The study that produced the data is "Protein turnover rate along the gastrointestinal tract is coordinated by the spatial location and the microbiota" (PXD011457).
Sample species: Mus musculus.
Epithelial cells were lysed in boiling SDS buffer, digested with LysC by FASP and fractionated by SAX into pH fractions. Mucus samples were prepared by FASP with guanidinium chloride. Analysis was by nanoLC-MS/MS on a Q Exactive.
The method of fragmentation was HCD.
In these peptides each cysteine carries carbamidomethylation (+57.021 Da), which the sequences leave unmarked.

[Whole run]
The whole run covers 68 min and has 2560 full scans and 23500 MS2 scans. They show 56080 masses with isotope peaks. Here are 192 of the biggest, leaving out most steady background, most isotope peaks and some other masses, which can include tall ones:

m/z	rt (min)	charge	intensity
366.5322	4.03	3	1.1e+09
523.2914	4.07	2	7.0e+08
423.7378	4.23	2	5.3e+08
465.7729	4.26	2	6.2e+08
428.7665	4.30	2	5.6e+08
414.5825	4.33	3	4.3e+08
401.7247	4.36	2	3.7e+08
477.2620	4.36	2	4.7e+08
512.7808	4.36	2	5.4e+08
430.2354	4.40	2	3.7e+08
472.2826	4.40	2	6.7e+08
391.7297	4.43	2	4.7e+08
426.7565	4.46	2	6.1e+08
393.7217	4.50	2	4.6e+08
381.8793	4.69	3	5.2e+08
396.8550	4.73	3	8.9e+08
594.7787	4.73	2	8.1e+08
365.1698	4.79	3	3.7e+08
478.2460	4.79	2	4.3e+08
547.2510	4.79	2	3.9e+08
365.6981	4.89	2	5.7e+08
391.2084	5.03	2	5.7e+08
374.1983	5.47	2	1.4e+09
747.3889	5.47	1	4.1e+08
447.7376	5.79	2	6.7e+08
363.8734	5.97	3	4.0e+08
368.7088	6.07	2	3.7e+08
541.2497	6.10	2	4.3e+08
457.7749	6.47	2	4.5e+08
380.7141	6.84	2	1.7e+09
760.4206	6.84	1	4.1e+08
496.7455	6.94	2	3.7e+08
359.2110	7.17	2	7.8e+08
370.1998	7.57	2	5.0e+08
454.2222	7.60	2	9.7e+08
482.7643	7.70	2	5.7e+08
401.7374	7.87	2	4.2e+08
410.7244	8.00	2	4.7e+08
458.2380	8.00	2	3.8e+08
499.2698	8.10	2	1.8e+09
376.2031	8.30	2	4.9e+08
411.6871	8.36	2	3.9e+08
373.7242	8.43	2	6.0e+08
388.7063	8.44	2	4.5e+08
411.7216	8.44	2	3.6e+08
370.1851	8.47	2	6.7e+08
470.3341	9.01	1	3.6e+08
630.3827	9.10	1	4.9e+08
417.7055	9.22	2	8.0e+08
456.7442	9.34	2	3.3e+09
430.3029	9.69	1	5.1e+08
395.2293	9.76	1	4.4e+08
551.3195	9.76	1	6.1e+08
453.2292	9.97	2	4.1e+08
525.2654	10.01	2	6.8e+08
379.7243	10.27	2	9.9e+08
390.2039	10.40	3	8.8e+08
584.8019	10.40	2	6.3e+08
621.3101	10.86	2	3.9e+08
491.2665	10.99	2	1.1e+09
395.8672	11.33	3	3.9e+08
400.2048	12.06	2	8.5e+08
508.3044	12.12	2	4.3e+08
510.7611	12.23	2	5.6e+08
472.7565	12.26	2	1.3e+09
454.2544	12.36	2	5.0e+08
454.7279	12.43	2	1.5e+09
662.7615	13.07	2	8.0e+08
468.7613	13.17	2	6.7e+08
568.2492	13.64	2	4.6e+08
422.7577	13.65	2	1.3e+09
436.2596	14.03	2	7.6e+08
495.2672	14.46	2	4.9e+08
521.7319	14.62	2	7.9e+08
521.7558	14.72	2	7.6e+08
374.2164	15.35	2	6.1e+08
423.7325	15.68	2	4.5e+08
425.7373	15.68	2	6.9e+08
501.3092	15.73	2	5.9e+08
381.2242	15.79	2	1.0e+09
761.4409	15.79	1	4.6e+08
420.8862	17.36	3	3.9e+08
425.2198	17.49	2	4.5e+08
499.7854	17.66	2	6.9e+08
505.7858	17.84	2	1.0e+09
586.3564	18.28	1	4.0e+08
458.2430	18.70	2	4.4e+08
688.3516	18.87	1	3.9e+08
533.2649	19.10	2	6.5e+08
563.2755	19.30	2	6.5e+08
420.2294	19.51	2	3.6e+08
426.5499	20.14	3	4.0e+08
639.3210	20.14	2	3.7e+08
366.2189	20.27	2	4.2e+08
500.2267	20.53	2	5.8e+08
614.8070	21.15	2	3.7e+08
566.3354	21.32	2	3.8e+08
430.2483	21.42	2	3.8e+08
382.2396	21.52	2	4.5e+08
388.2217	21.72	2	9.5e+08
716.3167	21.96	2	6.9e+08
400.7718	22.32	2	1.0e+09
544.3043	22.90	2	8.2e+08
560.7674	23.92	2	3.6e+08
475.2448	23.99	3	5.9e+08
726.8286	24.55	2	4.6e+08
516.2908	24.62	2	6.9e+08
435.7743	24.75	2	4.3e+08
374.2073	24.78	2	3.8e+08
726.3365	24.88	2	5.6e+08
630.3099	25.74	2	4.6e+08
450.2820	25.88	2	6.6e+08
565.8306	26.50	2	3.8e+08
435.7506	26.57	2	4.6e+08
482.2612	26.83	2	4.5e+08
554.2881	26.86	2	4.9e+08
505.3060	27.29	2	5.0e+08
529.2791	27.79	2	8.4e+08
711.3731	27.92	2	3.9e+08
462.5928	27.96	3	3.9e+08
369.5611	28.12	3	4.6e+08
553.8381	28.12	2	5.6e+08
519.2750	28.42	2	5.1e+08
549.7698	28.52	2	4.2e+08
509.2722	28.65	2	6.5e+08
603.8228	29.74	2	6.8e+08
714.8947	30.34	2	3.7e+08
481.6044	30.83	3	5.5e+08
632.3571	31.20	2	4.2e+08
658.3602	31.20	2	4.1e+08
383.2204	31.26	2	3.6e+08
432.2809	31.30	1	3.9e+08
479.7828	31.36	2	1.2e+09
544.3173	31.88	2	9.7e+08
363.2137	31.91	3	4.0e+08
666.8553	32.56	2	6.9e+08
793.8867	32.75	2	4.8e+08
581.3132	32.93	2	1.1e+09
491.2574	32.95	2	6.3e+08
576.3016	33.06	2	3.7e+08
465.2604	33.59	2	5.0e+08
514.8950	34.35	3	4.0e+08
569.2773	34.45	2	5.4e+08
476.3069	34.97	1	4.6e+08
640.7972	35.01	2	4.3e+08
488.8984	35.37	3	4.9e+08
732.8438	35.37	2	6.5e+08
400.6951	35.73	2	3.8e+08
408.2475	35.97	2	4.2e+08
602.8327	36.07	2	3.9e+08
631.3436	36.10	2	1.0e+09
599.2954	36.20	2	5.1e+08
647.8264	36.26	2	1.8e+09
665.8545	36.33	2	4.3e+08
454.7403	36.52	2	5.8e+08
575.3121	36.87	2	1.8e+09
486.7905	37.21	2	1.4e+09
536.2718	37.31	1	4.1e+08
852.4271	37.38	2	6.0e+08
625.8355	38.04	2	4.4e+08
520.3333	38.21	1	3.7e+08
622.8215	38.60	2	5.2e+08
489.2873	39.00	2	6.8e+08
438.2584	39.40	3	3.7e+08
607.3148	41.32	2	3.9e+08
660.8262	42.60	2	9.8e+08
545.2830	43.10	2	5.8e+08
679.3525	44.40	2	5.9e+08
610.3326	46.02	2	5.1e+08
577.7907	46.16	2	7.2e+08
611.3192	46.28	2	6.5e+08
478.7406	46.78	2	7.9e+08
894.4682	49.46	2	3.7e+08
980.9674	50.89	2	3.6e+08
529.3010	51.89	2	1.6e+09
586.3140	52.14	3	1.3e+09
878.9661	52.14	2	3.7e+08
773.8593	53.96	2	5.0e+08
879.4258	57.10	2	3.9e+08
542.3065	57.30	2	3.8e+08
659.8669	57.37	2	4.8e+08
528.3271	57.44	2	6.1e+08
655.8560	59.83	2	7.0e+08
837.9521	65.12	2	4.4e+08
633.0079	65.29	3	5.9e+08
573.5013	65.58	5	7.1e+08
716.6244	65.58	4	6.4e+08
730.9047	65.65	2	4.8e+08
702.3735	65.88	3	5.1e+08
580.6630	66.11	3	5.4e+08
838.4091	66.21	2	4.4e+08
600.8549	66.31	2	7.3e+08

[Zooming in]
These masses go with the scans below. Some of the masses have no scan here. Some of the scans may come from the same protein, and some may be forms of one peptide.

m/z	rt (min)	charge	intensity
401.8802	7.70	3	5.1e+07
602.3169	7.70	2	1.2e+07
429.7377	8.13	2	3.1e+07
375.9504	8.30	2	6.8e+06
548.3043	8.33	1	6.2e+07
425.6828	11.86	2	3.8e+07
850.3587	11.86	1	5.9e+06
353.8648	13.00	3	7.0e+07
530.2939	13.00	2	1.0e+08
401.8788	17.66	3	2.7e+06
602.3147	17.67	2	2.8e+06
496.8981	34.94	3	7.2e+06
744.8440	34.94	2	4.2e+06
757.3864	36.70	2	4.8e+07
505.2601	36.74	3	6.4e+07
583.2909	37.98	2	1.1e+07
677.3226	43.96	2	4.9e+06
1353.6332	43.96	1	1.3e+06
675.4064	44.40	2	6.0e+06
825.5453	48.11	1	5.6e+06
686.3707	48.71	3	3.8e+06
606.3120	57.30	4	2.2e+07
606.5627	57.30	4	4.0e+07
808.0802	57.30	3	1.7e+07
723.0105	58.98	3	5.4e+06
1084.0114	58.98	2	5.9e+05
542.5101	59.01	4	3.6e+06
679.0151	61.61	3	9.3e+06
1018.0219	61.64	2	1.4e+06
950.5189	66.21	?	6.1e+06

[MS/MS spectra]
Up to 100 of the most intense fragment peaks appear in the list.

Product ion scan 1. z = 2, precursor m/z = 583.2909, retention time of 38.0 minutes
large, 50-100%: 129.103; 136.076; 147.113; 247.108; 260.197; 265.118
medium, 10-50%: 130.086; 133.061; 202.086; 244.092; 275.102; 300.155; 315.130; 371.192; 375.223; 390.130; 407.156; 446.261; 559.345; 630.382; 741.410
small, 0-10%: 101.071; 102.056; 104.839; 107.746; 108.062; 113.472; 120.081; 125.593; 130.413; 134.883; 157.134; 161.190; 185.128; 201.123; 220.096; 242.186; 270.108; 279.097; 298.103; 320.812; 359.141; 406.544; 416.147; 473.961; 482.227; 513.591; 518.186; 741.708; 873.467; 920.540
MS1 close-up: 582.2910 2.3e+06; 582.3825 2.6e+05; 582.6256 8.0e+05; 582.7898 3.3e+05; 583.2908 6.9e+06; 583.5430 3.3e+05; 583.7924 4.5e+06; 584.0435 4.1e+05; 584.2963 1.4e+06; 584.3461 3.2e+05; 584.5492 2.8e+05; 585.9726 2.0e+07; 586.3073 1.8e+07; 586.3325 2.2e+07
Identified fragments:
- y1 +K, 147.113
- y2 +L, 260.197
- y3 +D, 375.223
- y4 +A, 446.261
- y5 +L, 559.345
- y6 +A, 630.382
- y8 +DQ, 873.467
- y1-H2O, 129.103
- y1-NH3, 130.086
- y2-H2O, 242.186
- y7-NH3, 741.410
- b2-H2O, 275.102
- b3-H2O, 390.130
- b4-H2O, 518.186
- a1, 102.056
- a2, 265.118
- internal AL-CO, 157.134
- internal AL, 185.128
- internal DQ, 244.092
- internal YD, 279.097
- internal LAD, 300.155
- internal DQA, 315.130
- internal ALAD, 371.192
- internal YDQ, 407.156
- immonium Q, 101.071
- immonium Y, 136.076
Peptide call: EYDQALADLK
Estimated confidence: firm
From: Peptidyl-prolyl cis-trans isomerase D (Ppid, Q9CR16)

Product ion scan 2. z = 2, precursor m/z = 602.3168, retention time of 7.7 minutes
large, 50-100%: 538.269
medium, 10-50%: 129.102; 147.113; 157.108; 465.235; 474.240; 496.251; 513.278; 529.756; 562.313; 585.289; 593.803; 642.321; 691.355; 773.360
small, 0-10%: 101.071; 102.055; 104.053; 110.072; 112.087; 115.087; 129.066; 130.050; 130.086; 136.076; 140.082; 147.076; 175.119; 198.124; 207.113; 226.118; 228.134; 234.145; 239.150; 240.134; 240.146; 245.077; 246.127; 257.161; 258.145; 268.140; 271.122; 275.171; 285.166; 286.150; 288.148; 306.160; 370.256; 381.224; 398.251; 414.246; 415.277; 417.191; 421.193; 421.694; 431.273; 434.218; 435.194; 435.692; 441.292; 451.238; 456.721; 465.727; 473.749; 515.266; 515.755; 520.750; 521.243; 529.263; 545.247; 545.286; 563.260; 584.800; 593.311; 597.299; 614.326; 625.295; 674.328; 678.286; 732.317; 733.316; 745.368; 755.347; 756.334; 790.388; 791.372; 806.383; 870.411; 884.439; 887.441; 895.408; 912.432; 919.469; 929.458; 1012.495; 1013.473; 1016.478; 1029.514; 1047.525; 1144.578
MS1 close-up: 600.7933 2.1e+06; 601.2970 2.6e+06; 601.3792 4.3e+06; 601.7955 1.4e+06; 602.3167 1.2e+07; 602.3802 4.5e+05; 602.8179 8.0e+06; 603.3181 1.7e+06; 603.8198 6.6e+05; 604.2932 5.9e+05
Identified fragments:
- y1 +K, 147.113
- y2 +Q, 275.171
- y3 +R, 431.273
- y4 +M, 562.313
- y5 +E, 691.355
- y6 +D, 806.383
- y7 +L, 919.469
- y8 +Q, 1047.525
- b2 +RQ, 285.166
- b3 +L, 398.251
- b4 +D, 513.278
- b5 +E, 642.321
- b6 +M, 773.360
- b7 +R, 929.458
- b7^2, 465.235
- b8^2 +Q, 529.263
- y1-H2O, 129.102
- y1-NH3, 130.086
- y2-H2O, 257.161
- y2-NH3, 258.145
- y3-NH3, 414.246
- y4-NH3, 545.286
- y5-NH3, 674.328
- y8-H2O, 1029.514
- y8-H2O^2, 515.266
- y8-NH3^2, 515.755
- b2-NH3, 268.140
- b3-NH3, 381.224
- b4-NH3, 496.251
- b5-NH3, 625.295
- b6-H2O, 755.347
- b6-NH3, 756.334
- b7-NH3, 912.432
- b7-NH3^2, 456.721
- b8-NH3^2, 520.750
- a3, 370.256
- a5, 614.326
- a6, 745.368
- parent-H2O^2, 593.311
- parent-NH3^2, 593.803
- internal DE, 245.077
- internal MR, 288.148
- internal EMR, 417.191
- internal EMRQ, 545.247
- immonium Q, 101.071
- immonium E, 102.055
- immonium M, 104.053
- immonium R-NH3, 112.087
Peptide call: RQLDEMRQK
Estimated confidence: firm
From: Phosphatidylinositol transfer protein alpha isoform (Pitpna, P53810)

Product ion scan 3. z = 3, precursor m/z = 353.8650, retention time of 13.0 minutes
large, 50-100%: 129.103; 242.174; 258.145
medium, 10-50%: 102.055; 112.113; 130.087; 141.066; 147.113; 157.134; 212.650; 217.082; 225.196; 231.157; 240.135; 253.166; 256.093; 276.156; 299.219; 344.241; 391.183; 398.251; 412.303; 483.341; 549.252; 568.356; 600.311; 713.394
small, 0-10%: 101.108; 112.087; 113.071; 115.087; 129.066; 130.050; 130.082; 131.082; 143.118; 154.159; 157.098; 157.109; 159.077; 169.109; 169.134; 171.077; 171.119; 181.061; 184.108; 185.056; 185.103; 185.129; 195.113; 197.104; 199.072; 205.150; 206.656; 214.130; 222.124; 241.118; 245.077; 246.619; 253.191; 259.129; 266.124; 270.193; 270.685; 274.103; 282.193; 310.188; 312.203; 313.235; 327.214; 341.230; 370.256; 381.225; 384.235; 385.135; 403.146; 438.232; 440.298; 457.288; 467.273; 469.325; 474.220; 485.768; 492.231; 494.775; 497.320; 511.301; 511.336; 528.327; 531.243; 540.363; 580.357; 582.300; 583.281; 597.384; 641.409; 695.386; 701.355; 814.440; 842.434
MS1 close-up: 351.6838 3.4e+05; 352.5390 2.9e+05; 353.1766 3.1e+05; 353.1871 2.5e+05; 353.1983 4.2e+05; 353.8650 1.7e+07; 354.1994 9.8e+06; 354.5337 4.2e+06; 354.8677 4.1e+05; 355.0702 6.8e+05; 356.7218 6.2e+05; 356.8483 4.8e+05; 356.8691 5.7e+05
Identified fragments:
- y1 +K, 147.113
- y2 +E, 276.156
- y3 +D, 391.183
- y4 +T, 492.231
- y4^2, 246.619
- y5 +G, 549.252
- y8^2 +RGL, 438.232
- y9^2 +I, 494.775
- b2 +AI, 185.129
- b3 +R, 341.230
- b3^2, 171.119
- b4 +G, 398.251
- b5 +L, 511.336
- b6 +G, 568.356
- y1-H2O, 129.103
- y1-NH3, 130.087
- y2-H2O, 258.145
- y2-NH3, 259.129
- y4-H2O, 474.220
- y5-H2O, 531.243
- y5-H2O^2, 266.124
- y9-H2O^2, 485.768
- b4-NH3, 381.225
- a2, 157.134
- a3, 313.235
- a4, 370.256
- a5, 483.341
- a6, 540.363
- internal GTD-H2O, 256.093
- internal GTD, 274.103
- internal IRG, 327.214
- internal RGLG, 384.235
- internal GTDE, 403.146
- internal IRGL, 440.298
- immonium K, 101.108
- immonium E, 102.055
- immonium R-NH3, 112.087
Peptide call: AIRGLGTDEK
Estimated confidence: firm
From: Annexin A3 (Anxa3, O35639)

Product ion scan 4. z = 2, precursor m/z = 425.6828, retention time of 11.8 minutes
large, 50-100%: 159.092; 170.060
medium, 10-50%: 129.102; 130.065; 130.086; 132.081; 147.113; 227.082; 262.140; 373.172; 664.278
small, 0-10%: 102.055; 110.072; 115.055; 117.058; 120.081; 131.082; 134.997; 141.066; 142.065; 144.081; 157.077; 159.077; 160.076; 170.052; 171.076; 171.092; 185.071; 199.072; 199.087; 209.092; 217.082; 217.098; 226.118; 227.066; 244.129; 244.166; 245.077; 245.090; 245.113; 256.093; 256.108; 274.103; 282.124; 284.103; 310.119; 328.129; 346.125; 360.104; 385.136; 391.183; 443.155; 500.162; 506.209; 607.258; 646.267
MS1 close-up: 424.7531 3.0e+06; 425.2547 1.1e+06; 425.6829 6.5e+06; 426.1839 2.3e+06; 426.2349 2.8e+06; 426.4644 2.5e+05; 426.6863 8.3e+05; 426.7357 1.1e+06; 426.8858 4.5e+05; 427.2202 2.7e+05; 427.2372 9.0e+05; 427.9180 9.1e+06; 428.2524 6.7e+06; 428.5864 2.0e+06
Identified fragments:
- y1 +K, 147.113
- y2 +D, 262.140
- y3 +E, 391.183
- y4 +D, 506.209
- y5 +T, 607.258
- y6 +G, 664.278
- y1-H2O, 129.102
- y1-NH3, 130.086
- y2-H2O, 244.129
- y2-NH3, 245.113
- y3-H2O, 373.172
- y6-H2O, 646.267
- internal GTD-H2O, 256.093
- internal GTD, 274.103
- internal TDE, 346.125
- internal DED, 360.104
- immonium E, 102.055
- immonium W, 159.092
Peptide call: WGTDEDK
Estimated confidence: firm
From: Annexin A3 (Anxa3, O35639)

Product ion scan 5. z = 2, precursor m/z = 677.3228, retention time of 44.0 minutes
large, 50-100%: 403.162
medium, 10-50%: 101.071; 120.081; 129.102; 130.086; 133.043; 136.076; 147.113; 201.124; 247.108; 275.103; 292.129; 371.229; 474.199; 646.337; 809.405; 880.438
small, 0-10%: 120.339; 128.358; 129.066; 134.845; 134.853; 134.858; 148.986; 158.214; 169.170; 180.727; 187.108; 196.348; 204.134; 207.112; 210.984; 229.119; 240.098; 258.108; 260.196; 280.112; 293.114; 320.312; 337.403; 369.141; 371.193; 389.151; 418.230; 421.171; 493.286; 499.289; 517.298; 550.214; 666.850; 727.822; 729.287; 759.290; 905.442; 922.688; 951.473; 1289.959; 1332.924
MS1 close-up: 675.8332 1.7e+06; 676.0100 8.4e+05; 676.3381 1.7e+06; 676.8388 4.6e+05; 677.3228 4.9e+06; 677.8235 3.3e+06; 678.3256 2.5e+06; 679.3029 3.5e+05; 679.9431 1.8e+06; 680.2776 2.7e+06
Identified fragments:
- y1 +K, 147.113
- y2 +L, 260.196
- y4 +QE, 517.298
- y5 +E, 646.337
- y6 +Y, 809.405
- y7 +A, 880.438
- y8 +A, 951.473
- b2 +[Gln->pyro-Glu]-QY, 275.103
- b3 +Q, 403.162
- b4 +A, 474.199
- y1-H2O, 129.102
- y1-NH3, 130.086
- y3-H2O, 371.229
- y4-H2O, 499.289
- a2, 247.108
- internal EQ-H2O, 240.098
- internal EQ, 258.108
- internal YQ, 292.129
- internal YE, 293.114
- internal QEL, 371.193
- internal YEQ, 421.171
- internal YEQE, 550.214
- immonium Q, 101.071
- immonium Y, 136.076
Peptide call: [Gln->pyro-Glu]-QYQAAYEQELK
Estimated confidence: firm
From: Annexin A3 (Anxa3, O35639)

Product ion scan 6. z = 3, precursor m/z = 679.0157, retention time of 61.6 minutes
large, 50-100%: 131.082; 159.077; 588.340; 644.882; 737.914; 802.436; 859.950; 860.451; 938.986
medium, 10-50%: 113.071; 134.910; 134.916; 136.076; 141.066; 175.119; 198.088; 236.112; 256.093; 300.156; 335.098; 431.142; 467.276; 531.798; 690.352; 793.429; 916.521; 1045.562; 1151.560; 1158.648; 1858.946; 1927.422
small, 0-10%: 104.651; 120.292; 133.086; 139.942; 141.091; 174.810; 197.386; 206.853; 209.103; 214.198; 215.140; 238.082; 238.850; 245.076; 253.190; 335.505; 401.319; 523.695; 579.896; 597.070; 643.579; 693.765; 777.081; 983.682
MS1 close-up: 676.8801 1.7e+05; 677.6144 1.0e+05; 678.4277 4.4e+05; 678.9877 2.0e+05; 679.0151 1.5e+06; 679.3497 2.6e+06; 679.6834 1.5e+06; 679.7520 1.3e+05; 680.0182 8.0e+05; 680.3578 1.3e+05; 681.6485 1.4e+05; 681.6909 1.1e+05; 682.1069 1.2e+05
Identified fragments:
- y1 +R, 175.119
- y8^2, 467.276
- y9^2 +E, 531.798
- y10^2 +I, 588.340
- y11^2 +L, 644.882
- y13^2 +DA, 737.914
- y14^2 +E, 802.436
- y15^2 +D, 859.950
- y17^2 +GT, 938.986
- b2 +GT, 159.077
- y6-NH3, 690.352
- y8-NH3, 916.521
- y9-NH3, 1045.562
- y10-NH3, 1158.648
- y14-H2O^2, 793.429
- y17-H2O, 1858.946
- b2-H2O, 141.066
- b3-H2O, 198.088
- a2, 131.082
- internal LT, 215.140
- internal DE, 245.076
- internal DAL, 300.156
- internal DEDA, 431.142
- y15^2 M+1, 860.451
Peptide call: GTGTDEDALIEILTTRSSR
Estimated confidence: firm
From: Annexin A3 (Anxa3, O35639)

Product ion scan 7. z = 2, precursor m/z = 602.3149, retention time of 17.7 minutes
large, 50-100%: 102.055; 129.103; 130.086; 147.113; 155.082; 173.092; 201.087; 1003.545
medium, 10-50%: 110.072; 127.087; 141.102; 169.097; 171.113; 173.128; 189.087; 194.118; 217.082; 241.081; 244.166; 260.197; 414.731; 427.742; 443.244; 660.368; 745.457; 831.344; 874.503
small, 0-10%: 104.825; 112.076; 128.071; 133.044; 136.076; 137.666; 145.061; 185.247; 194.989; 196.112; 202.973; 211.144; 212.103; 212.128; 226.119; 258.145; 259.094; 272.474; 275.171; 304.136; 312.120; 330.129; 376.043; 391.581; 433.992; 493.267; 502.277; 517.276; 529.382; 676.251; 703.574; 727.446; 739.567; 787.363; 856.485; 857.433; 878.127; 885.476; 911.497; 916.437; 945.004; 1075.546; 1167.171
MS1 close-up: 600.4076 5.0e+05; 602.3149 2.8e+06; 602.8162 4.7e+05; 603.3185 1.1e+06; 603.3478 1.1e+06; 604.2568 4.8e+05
Identified fragments:
- y1 +K, 147.113
- y2 +L, 260.197
- y4 +RL, 529.382
- y6 +SE, 745.457
- y7 +E, 874.503
- y8 +E, 1003.545
- y8^2, 502.277
- b2 +AE, 201.087
- b3 +E, 330.129
- b7, 831.344
- y1-H2O, 129.103
- y1-NH3, 130.086
- y6-H2O, 727.446
- y7-H2O, 856.485
- y8-H2O^2, 493.267
- b3-H2O, 312.120
- a2, 173.092
- internal ES-CO, 189.087
- internal ES, 217.082
- internal EE-H2O, 241.081
- internal EE, 259.094
- immonium E, 102.055
Peptide call: AEEESERLLK
Estimated confidence: firm
From: Asparagine synthetase [glutamine-hydrolyzing] (Asns, Q61024)

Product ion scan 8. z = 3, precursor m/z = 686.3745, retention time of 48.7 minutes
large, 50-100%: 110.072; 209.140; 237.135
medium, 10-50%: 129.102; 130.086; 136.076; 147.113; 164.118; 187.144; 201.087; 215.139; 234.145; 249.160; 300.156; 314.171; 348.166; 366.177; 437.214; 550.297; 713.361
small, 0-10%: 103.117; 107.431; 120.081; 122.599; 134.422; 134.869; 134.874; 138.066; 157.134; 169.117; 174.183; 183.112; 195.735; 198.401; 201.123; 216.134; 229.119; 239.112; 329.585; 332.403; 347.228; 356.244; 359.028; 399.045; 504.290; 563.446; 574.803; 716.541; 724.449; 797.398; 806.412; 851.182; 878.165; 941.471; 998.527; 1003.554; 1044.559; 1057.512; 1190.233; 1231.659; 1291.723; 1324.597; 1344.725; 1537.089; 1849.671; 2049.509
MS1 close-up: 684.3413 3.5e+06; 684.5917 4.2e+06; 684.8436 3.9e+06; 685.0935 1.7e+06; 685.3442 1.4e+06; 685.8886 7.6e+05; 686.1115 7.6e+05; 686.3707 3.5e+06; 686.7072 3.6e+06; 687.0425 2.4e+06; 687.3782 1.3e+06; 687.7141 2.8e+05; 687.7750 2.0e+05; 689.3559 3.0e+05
Identified fragments:
- y1 +K, 147.113
- y2 +S, 234.145
- y3 +L, 347.228
- y9, 1003.554
- y11 +DI, 1231.659
- b2 +HV, 237.135
- b3 +E, 366.177
- b4 +A, 437.214
- b5 +I, 550.297
- b6 +Y, 713.361
- b8 +ID, 941.471
- b14^2, 806.412
- y1-H2O, 129.102
- y1-NH3, 130.086
- y2-H2O, 216.134
- y4-NH3^2, 215.139
- b3-H2O, 348.166
- b14-H2O^2, 797.398
- a2, 209.140
- internal LS-H2O, 183.112
- internal EA, 201.087
- internal LS, 201.123
- internal VE, 229.119
- internal VEA, 300.156
- internal EAI, 314.171
- immonium H, 110.072
- immonium Y, 136.076
Peptide call: HVEAIYIDIADRSQVLSK
Estimated confidence: firm
From: Phosphatidylinositol transfer protein alpha isoform (Pitpna, P53810)

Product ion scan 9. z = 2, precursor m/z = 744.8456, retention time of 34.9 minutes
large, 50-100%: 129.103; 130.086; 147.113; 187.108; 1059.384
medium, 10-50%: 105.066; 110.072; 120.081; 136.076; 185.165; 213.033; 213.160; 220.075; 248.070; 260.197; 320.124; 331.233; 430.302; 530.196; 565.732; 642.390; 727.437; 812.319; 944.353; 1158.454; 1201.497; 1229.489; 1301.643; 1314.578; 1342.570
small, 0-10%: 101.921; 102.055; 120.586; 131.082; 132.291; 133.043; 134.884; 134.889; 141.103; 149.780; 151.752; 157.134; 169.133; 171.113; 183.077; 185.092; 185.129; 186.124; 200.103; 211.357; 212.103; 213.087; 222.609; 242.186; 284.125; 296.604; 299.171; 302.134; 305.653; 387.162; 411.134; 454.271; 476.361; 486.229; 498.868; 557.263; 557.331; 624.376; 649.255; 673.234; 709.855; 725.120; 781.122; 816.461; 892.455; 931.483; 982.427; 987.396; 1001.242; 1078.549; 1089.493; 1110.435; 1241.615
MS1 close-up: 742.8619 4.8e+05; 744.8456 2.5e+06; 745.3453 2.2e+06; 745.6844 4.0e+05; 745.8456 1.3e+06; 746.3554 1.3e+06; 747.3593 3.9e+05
Identified fragments:
- y1 +K, 147.113
- y2 +L, 260.197
- y3 +A, 331.233
- y4 +V, 430.302
- y7 +RDD, 816.461
- y8 +D, 931.483
- y9 +F, 1078.549
- y10 +Y, 1241.615
- b2 +SC, 248.070
- b3 +Y, 411.134
- b5 +FD, 673.234
- b7 +RD, 944.353
- b8 +D, 1059.384
- b8^2, 530.196
- b9 +V, 1158.454
- b10 +A, 1229.489
- b11 +L, 1342.570
- y1-H2O, 129.103
- y1-NH3, 130.086
- y2-H2O, 242.186
- a2, 220.075
- a10, 1201.497
- a11, 1314.578
- internal AL-CO, 157.134
- internal VA, 171.113
- internal AL, 185.129
- internal DRD, 387.162
- internal RDDV, 486.229
- immonium F, 120.081
- immonium C(cam), 133.043
- immonium Y, 136.076
Peptide call: SCYFDRDDVALK
Estimated confidence: firm
From: Ferritin heavy chain (Fth1, P09528)

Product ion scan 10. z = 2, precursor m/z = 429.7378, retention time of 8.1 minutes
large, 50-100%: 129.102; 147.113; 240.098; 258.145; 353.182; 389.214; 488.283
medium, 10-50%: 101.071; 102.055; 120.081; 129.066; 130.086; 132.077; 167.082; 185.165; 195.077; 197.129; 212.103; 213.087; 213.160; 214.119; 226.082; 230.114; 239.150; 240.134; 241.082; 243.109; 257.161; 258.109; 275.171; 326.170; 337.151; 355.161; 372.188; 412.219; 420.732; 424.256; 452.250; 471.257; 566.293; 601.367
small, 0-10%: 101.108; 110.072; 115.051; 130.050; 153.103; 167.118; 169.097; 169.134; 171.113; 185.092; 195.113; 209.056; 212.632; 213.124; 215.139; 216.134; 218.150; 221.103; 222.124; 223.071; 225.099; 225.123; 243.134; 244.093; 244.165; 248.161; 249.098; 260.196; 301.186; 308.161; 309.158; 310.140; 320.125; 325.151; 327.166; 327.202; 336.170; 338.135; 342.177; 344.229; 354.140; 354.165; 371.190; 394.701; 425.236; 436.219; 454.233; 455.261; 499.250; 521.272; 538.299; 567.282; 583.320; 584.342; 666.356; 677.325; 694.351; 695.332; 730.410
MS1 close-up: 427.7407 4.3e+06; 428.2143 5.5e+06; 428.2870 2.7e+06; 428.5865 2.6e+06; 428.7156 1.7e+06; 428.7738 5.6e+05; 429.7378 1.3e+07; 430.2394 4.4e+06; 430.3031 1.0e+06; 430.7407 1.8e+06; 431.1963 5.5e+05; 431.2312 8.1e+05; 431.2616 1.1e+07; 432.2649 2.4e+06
Identified fragments:
- y1 +K, 147.113
- y2 +Q, 275.171
- y3 +N, 389.214
- y4 +V, 488.283
- y5 +L, 601.367
- y5^2, 301.186
- y6 +E, 730.410
- b2 +QE, 258.109
- b3 +L, 371.190
- y1-H2O, 129.102
- y1-NH3, 130.086
- y2-H2O, 257.161
- y2-NH3, 258.145
- y3-NH3, 372.188
- y4-NH3, 471.257
- y5-NH3, 584.342
- b2-H2O, 240.098
- b2-NH3, 241.082
- b3-H2O, 353.182
- b3-NH3, 354.165
- b4-H2O, 452.250
- b5-H2O, 566.293
- b5-NH3, 567.282
- b6-H2O, 694.351
- b6-NH3, 695.332
- a1, 101.071
- a2, 230.114
- parent-H2O^2, 420.732
- internal LV-CO, 185.165
- internal LV, 213.160
- internal VN, 214.119
- internal EL-CO, 215.139
- internal EL-H2O, 225.123
- internal NQ, 243.109
- internal EL, 243.134
- internal LVN, 327.202
- internal VNQ, 342.177
- internal LVNQ, 455.261
- immonium K, 101.108
- immonium E, 102.055
Peptide call: QELVNQK
Estimated confidence: firm
From: Phosphatidylinositol transfer protein alpha isoform (Pitpna, P53810)

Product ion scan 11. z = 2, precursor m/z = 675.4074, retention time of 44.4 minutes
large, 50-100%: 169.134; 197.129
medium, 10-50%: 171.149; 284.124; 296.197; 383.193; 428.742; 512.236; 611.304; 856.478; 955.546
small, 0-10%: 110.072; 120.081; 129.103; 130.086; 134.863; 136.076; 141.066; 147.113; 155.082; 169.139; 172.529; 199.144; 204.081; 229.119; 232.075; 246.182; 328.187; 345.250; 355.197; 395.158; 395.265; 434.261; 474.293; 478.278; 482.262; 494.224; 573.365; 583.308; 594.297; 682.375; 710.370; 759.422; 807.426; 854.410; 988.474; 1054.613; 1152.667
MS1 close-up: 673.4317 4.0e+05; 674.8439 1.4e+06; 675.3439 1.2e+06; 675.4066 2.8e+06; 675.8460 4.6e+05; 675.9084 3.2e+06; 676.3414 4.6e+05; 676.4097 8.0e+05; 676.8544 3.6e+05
Identified fragments:
- y1 +K, 147.113
- y2 +V, 246.182
- y3 +V, 345.250
- y4 +E, 474.293
- y5 +V, 573.365
- y7 +GE, 759.422
- y8 +P, 856.478
- y8^2, 428.742
- y9 +V, 955.546
- y9^2, 478.278
- y10 +V, 1054.613
- b2 +VV, 199.144
- b3 +P, 296.197
- b4 +V, 395.265
- y1-H2O, 129.103
- y1-NH3, 130.086
- a2, 171.149
- internal PGE, 284.124
- internal VEV, 328.187
- internal VPGE, 383.193
- internal PGEVE, 512.236
- internal PGEVEV, 611.304
Peptide call: VVPVVPGEVEVVK
Estimated confidence: firm
From: Mitogen-activated protein kinase 3 (Mapk3, Q63844)

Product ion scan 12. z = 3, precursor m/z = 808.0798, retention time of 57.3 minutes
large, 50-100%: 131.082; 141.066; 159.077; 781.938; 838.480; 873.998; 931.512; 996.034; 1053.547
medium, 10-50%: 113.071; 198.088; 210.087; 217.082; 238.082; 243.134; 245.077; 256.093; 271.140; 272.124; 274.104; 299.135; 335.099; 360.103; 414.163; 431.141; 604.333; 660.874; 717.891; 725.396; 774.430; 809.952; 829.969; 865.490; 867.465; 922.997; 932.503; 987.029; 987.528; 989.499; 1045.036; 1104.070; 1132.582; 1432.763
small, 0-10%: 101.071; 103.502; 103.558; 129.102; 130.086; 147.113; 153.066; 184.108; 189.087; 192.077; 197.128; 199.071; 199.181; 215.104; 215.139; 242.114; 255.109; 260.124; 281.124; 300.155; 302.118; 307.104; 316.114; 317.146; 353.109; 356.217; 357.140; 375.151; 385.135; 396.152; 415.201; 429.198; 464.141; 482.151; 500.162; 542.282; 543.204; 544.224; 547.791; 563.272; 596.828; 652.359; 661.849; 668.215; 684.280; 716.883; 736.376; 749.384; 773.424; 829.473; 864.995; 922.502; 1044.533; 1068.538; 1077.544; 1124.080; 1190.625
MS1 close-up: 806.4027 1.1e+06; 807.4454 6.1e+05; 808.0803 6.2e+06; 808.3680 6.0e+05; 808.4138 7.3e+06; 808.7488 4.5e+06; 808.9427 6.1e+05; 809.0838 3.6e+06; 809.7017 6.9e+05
Relative to scan 6, the neutral mass is about 387.19 Da heavier. Shared peaks include that scan's b2. Moved by the same mass, divided by the ion's charge: that scan's y8^2 to 660.874 (y11^2 here), y9^2 to 725.396 (y12^2 here), y10^2 to 781.938 (y13^2 here), y11^2 to 838.480 (y14^2 here), y13^2 to 931.512 (y16^2 here).
Identified fragments:
- y1 +K, 147.113
- y6, 736.376
- y9^2 +TTR, 547.791
- y10^2 +L, 604.333
- y11^2 +I, 660.874
- y12^2 +E, 725.396
- y13^2 +I, 781.938
- y14^2 +L, 838.480
- y15^2 +A, 873.998
- y16^2 +D, 931.512
- y17^2 +E, 996.034
- y18^2 +D, 1053.547
- y19^2 +T, 1104.070
- y20^2 +G, 1132.582
- b2 +GT, 159.077
- b4 +GT, 317.146
- y1-H2O, 129.102
- y1-NH3, 130.086
- y9-NH3, 1077.544
- y10-NH3, 1190.625
- y11-NH3^2, 652.359
- y12-NH3, 1432.763
- y12-NH3^2, 716.883
- y13-NH3^2, 773.424
- y14-H2O^2, 829.473
- y14-NH3^2, 829.969
- y15-H2O^2, 864.995
- y15-NH3^2, 865.490
- y16-H2O^2, 922.502
- y16-NH3^2, 922.997
- y17-H2O^2, 987.029
- y17-NH3^2, 987.528
- y18-H2O^2, 1044.533
- y18-NH3^2, 1045.036
- b2-H2O, 141.066
- b3-H2O, 198.088
- b4-H2O, 299.135
- b5-H2O, 414.163
- b6-H2O, 543.204
- a2, 131.082
- internal TD-CO, 189.087
- internal LT-H2O, 197.128
- internal TD-H2O, 199.071
- internal LT, 215.139
- internal TD, 217.082
- internal TGT-H2O, 242.114
- internal IE, 243.134
- internal DE, 245.077
- internal GTD-H2O, 256.093
- internal TGT, 260.124
- internal GTD, 274.104
- internal DAL, 300.155
- internal EDA, 316.114
- internal LIE, 356.217
- internal DED, 360.103
- internal TGTD, 375.151
- internal EDAL, 429.198
- internal DEDA, 431.141
- immonium Q, 101.071
Peptide call: GTGTDEDALIEILTTRSSRQMK
Estimated confidence: firm
From: Annexin A3 (Anxa3, O35639)

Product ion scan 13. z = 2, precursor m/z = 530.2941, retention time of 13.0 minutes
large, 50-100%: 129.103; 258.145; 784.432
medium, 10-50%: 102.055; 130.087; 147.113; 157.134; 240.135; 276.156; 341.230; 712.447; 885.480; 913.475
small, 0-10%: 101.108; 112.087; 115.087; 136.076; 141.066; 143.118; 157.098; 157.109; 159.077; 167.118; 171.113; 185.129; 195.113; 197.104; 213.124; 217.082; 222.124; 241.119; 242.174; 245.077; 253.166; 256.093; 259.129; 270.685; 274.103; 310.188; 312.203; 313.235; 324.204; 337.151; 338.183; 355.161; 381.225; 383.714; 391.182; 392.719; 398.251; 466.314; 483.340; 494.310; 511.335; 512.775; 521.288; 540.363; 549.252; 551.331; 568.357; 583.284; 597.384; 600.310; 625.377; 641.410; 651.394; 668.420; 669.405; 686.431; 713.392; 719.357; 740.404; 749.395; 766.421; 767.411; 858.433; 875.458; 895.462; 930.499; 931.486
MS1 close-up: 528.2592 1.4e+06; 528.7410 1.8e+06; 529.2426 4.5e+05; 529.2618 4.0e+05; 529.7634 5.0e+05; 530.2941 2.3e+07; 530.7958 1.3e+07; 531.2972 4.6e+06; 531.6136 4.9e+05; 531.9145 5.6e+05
Same neutral mass as scan 3, in a different charge state and at about the same time. Recurring here: scan 3's b3, b4, b5, b6, y1, y2, y3 and y5.
Identified fragments:
- y1 +K, 147.113
- y2 +E, 276.156
- y3 +D, 391.182
- y5 +GT, 549.252
- y7 +GL, 719.357
- y8 +R, 875.458
- b2 +AI, 185.129
- b3 +R, 341.230
- b4 +G, 398.251
- b5 +L, 511.335
- b6 +G, 568.357
- b7 +T, 669.405
- b8 +D, 784.432
- b8^2, 392.719
- b9 +E, 913.475
- y1-H2O, 129.103
- y1-NH3, 130.087
- y2-H2O, 258.145
- y2-NH3, 259.129
- y8-NH3, 858.433
- b2-H2O, 167.118
- b3-NH3, 324.204
- b4-NH3, 381.225
- b5-NH3, 494.310
- b6-NH3, 551.331
- b7-H2O, 651.394
- b8-H2O, 766.421
- b8-NH3, 767.411
- b8-H2O^2, 383.714
- b9-H2O, 895.462
- a2, 157.134
- a3, 313.235
- a5, 483.340
- a6, 540.363
- a7, 641.410
- a9, 885.480
- parent-H2O^2, 521.288
- internal GT-H2O, 141.066
- internal GL-CO, 143.118
- internal GT, 159.077
- internal GL, 171.113
- internal TD, 217.082
- internal DE, 245.077
- internal GTD-H2O, 256.093
- internal GTD, 274.103
- immonium K, 101.108
- immonium E, 102.055
- immonium R-NH3, 112.087
Peptide call: AIRGLGTDEK
Estimated confidence: firm
From: Annexin A3 (Anxa3, O35639)

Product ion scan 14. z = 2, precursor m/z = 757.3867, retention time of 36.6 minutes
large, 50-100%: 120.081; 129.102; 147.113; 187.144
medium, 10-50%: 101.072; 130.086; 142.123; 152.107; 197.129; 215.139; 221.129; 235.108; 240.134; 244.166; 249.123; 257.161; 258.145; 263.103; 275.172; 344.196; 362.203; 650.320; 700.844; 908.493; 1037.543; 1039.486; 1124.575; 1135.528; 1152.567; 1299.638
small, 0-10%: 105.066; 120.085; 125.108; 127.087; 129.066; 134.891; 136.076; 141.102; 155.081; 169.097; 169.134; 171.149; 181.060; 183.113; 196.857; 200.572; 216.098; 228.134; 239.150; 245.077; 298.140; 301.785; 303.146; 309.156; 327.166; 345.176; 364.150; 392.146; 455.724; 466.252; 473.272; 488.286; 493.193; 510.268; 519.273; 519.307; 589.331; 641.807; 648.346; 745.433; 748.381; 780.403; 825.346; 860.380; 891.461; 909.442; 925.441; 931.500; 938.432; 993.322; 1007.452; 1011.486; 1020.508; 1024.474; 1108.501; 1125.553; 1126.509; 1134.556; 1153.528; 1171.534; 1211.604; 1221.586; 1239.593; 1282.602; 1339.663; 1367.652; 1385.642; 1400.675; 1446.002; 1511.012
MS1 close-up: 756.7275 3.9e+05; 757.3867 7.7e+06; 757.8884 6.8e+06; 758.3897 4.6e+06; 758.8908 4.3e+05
Identified fragments:
- y1 +K, 147.113
- y2 +Q, 275.172
- y5 +NIS, 589.331
- y6 +R, 745.433
- y7 +Y, 908.493
- y8 +E, 1037.543
- y8^2, 519.273
- y10 +FD, 1299.638
- y10^2, 650.320
- y11 +T, 1400.675
- y11^2, 700.844
- b2 +LT, 215.139
- b3 +F, 362.203
- b7, 925.441
- b8 +N, 1039.486
- b9 +I, 1152.567
- b10 +S, 1239.593
- b11 +Q, 1367.652
- y1-H2O, 129.102
- y1-NH3, 130.086
- y2-H2O, 257.161
- y2-NH3, 258.145
- y3-NH3, 345.176
- y7-NH3, 891.461
- y8-NH3, 1020.508
- y8-H2O^2, 510.268
- y10-NH3, 1282.602
- y10-NH3^2, 641.807
- b2-H2O, 197.129
- b3-H2O, 344.196
- b9-H2O, 1134.556
- b10-H2O, 1221.586
- a2, 187.144
- a8, 1011.486
- a9, 1124.575
- a10, 1211.604
- a11, 1339.663
- parent-H2O^2, 748.381
- internal SQ, 216.098
- internal TF-CO, 221.129
- internal NI, 228.134
- internal FD-CO, 235.108
- internal DE, 245.077
- internal TF, 249.123
- internal FD, 263.103
- internal TFD, 364.150
- internal FDE, 392.146
- internal TFDE, 493.193
- immonium Q, 101.072
- immonium F, 120.081
- immonium Y, 136.076
Peptide call: LTFDEYRNISQK
Estimated confidence: firm
From: Annexin A3 (Anxa3, O35639)

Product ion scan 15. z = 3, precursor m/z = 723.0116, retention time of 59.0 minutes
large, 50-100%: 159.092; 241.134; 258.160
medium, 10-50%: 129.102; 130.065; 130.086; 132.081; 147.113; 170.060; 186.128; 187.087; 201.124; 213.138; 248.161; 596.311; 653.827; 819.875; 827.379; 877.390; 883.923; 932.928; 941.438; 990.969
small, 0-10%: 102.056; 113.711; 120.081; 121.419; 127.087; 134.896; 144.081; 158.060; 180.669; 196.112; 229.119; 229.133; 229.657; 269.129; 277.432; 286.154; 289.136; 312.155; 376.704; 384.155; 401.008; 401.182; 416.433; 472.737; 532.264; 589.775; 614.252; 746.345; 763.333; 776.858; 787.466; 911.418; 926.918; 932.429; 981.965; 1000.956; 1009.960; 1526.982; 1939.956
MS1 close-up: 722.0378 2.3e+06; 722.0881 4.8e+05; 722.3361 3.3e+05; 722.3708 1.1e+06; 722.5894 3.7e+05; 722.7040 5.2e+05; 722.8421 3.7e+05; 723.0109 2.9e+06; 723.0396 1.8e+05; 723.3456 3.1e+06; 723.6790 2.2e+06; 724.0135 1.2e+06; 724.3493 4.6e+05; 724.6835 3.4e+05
Identified fragments:
- y1 +K, 147.113
- y2 +T, 248.161
- y9^2, 596.311
- y10^2 +D, 653.827
- y12^2 +MD, 776.858
- y13^2 +T, 827.379
- y14^2 +L, 883.923
- y15^2 +D, 941.438
- y16^2 +V, 990.969
- b2 +WV, 286.154
- b3 +D, 401.182
- y1-H2O, 129.102
- y1-NH3, 130.086
- y15-H2O^2, 932.429
- y15-NH3^2, 932.928
- y16-H2O^2, 981.965
- a2, 258.160
- internal DL-CO, 201.124
- internal DL, 229.119
- immonium E, 102.056
- immonium W, 159.092
Peptide call: WVDLTMDDIRRMEEETK
Estimated confidence: firm
From: Phosphatidylinositol transfer protein alpha isoform (Pitpna, P53810)

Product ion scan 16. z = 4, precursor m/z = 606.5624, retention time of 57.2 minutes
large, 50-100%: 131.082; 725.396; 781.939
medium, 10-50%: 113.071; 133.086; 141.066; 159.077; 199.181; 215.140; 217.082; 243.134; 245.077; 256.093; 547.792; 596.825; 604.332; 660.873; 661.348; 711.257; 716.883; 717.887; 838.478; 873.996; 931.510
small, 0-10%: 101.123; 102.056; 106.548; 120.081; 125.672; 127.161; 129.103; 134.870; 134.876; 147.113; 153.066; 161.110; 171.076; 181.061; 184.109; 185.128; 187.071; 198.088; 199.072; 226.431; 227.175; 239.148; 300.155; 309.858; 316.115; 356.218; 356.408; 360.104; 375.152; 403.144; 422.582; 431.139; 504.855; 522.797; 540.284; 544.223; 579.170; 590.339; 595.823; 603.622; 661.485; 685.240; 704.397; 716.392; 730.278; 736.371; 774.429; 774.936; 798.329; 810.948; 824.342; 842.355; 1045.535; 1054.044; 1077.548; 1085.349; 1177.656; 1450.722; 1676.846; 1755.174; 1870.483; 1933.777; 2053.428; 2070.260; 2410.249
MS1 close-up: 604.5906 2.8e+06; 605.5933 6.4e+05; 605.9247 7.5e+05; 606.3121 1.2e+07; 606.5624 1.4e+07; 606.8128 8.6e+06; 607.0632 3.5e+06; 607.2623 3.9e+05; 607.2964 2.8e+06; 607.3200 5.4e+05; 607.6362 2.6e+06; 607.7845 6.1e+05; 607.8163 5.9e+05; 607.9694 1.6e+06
Identified fragments:
- y1 +K, 147.113
- y6, 736.371
- y9^2 +TTR, 547.792
- y10^2 +L, 604.332
- y11^2 +I, 660.873
- y12^2 +E, 725.396
- y13^2 +I, 781.939
- y14^2 +L, 838.478
- y15^2 +A, 873.996
- y16^2 +D, 931.510
- b2 +GT, 159.077
- y1-H2O, 129.103
- y9-NH3, 1077.548
- y10-NH3^2, 595.823
- y12-H2O^2, 716.392
- y12-NH3^2, 716.883
- b2-H2O, 141.066
- b3-H2O, 198.088
- b9-H2O, 842.355
- a2, 131.082
- internal AL, 185.128
- internal DA, 187.071
- internal TD-H2O, 199.072
- internal LI-CO, 199.181
- internal LT, 215.140
- internal TD, 217.082
- internal LI, 227.175
- internal IE, 243.134
- internal DE, 245.077
- internal DAL, 300.155
- internal EDA, 316.115
- internal LIE, 356.218
- internal DED, 360.104
- internal TGTD, 375.152
- internal GTDE, 403.144
- internal DEDA, 431.139
- immonium E, 102.056
Peptide call: GTGTDEDALIEILTTRSSRQMK with an M+1 precursor
Estimated confidence: firm
From: Annexin A3 (Anxa3, O35639)

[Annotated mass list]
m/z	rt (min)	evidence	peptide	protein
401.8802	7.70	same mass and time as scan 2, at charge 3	RQLDEMRQK	Pitpna
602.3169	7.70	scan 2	RQLDEMRQK	Pitpna
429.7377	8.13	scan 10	QELVNQK	Pitpna
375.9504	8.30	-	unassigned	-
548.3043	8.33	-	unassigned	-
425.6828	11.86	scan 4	WGTDEDK	Anxa3
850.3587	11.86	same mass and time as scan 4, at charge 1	WGTDEDK	Anxa3
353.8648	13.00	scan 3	AIRGLGTDEK	Anxa3
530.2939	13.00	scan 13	AIRGLGTDEK	Anxa3
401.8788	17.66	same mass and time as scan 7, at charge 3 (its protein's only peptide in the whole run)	AEEESERLLK	Asns (rests on one peptide)
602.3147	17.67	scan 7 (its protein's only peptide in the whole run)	AEEESERLLK	Asns (rests on one peptide)
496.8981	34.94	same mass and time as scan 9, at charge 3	SCYFDRDDVALK	Fth1
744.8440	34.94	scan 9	SCYFDRDDVALK	Fth1
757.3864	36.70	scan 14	LTFDEYRNISQK	Anxa3
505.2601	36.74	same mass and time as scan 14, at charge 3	LTFDEYRNISQK	Anxa3
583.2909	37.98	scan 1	EYDQALADLK	Ppid
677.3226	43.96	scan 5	[Gln->pyro-Glu]-QYQAAYEQELK	Anxa3
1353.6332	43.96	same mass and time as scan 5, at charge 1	[Gln->pyro-Glu]-QYQAAYEQELK	Anxa3
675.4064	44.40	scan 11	VVPVVPGEVEVVK	Mapk3
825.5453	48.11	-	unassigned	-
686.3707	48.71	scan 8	HVEAIYIDIADRSQVLSK	Pitpna
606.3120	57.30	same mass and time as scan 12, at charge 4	GTGTDEDALIEILTTRSSRQMK	Anxa3
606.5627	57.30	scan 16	GTGTDEDALIEILTTRSSRQMK with an M+1 precursor	Anxa3
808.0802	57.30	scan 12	GTGTDEDALIEILTTRSSRQMK	Anxa3
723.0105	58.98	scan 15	WVDLTMDDIRRMEEETK	Pitpna
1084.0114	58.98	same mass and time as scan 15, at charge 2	WVDLTMDDIRRMEEETK	Pitpna
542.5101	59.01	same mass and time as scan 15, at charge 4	WVDLTMDDIRRMEEETK	Pitpna
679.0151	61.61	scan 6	GTGTDEDALIEILTTRSSR	Anxa3
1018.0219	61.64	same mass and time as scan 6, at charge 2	GTGTDEDALIEILTTRSSR	Anxa3
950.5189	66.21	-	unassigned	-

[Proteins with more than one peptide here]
- Scans 2, 8, 10 and 15: 4 peptides of Phosphatidylinositol transfer protein alpha isoform (Pitpna, P53810). These scans cover residues 136-153, 180-186 and 236-261 of its 271 residues.
- Scans 3, 4, 5, 6, 12, 13, 14 and 16: 6 peptides of Annexin A3 (Anxa3, O35639). These scans cover residues 30-39, 59-69, 105-126, 190-196 and 211-222 of its 323 residues.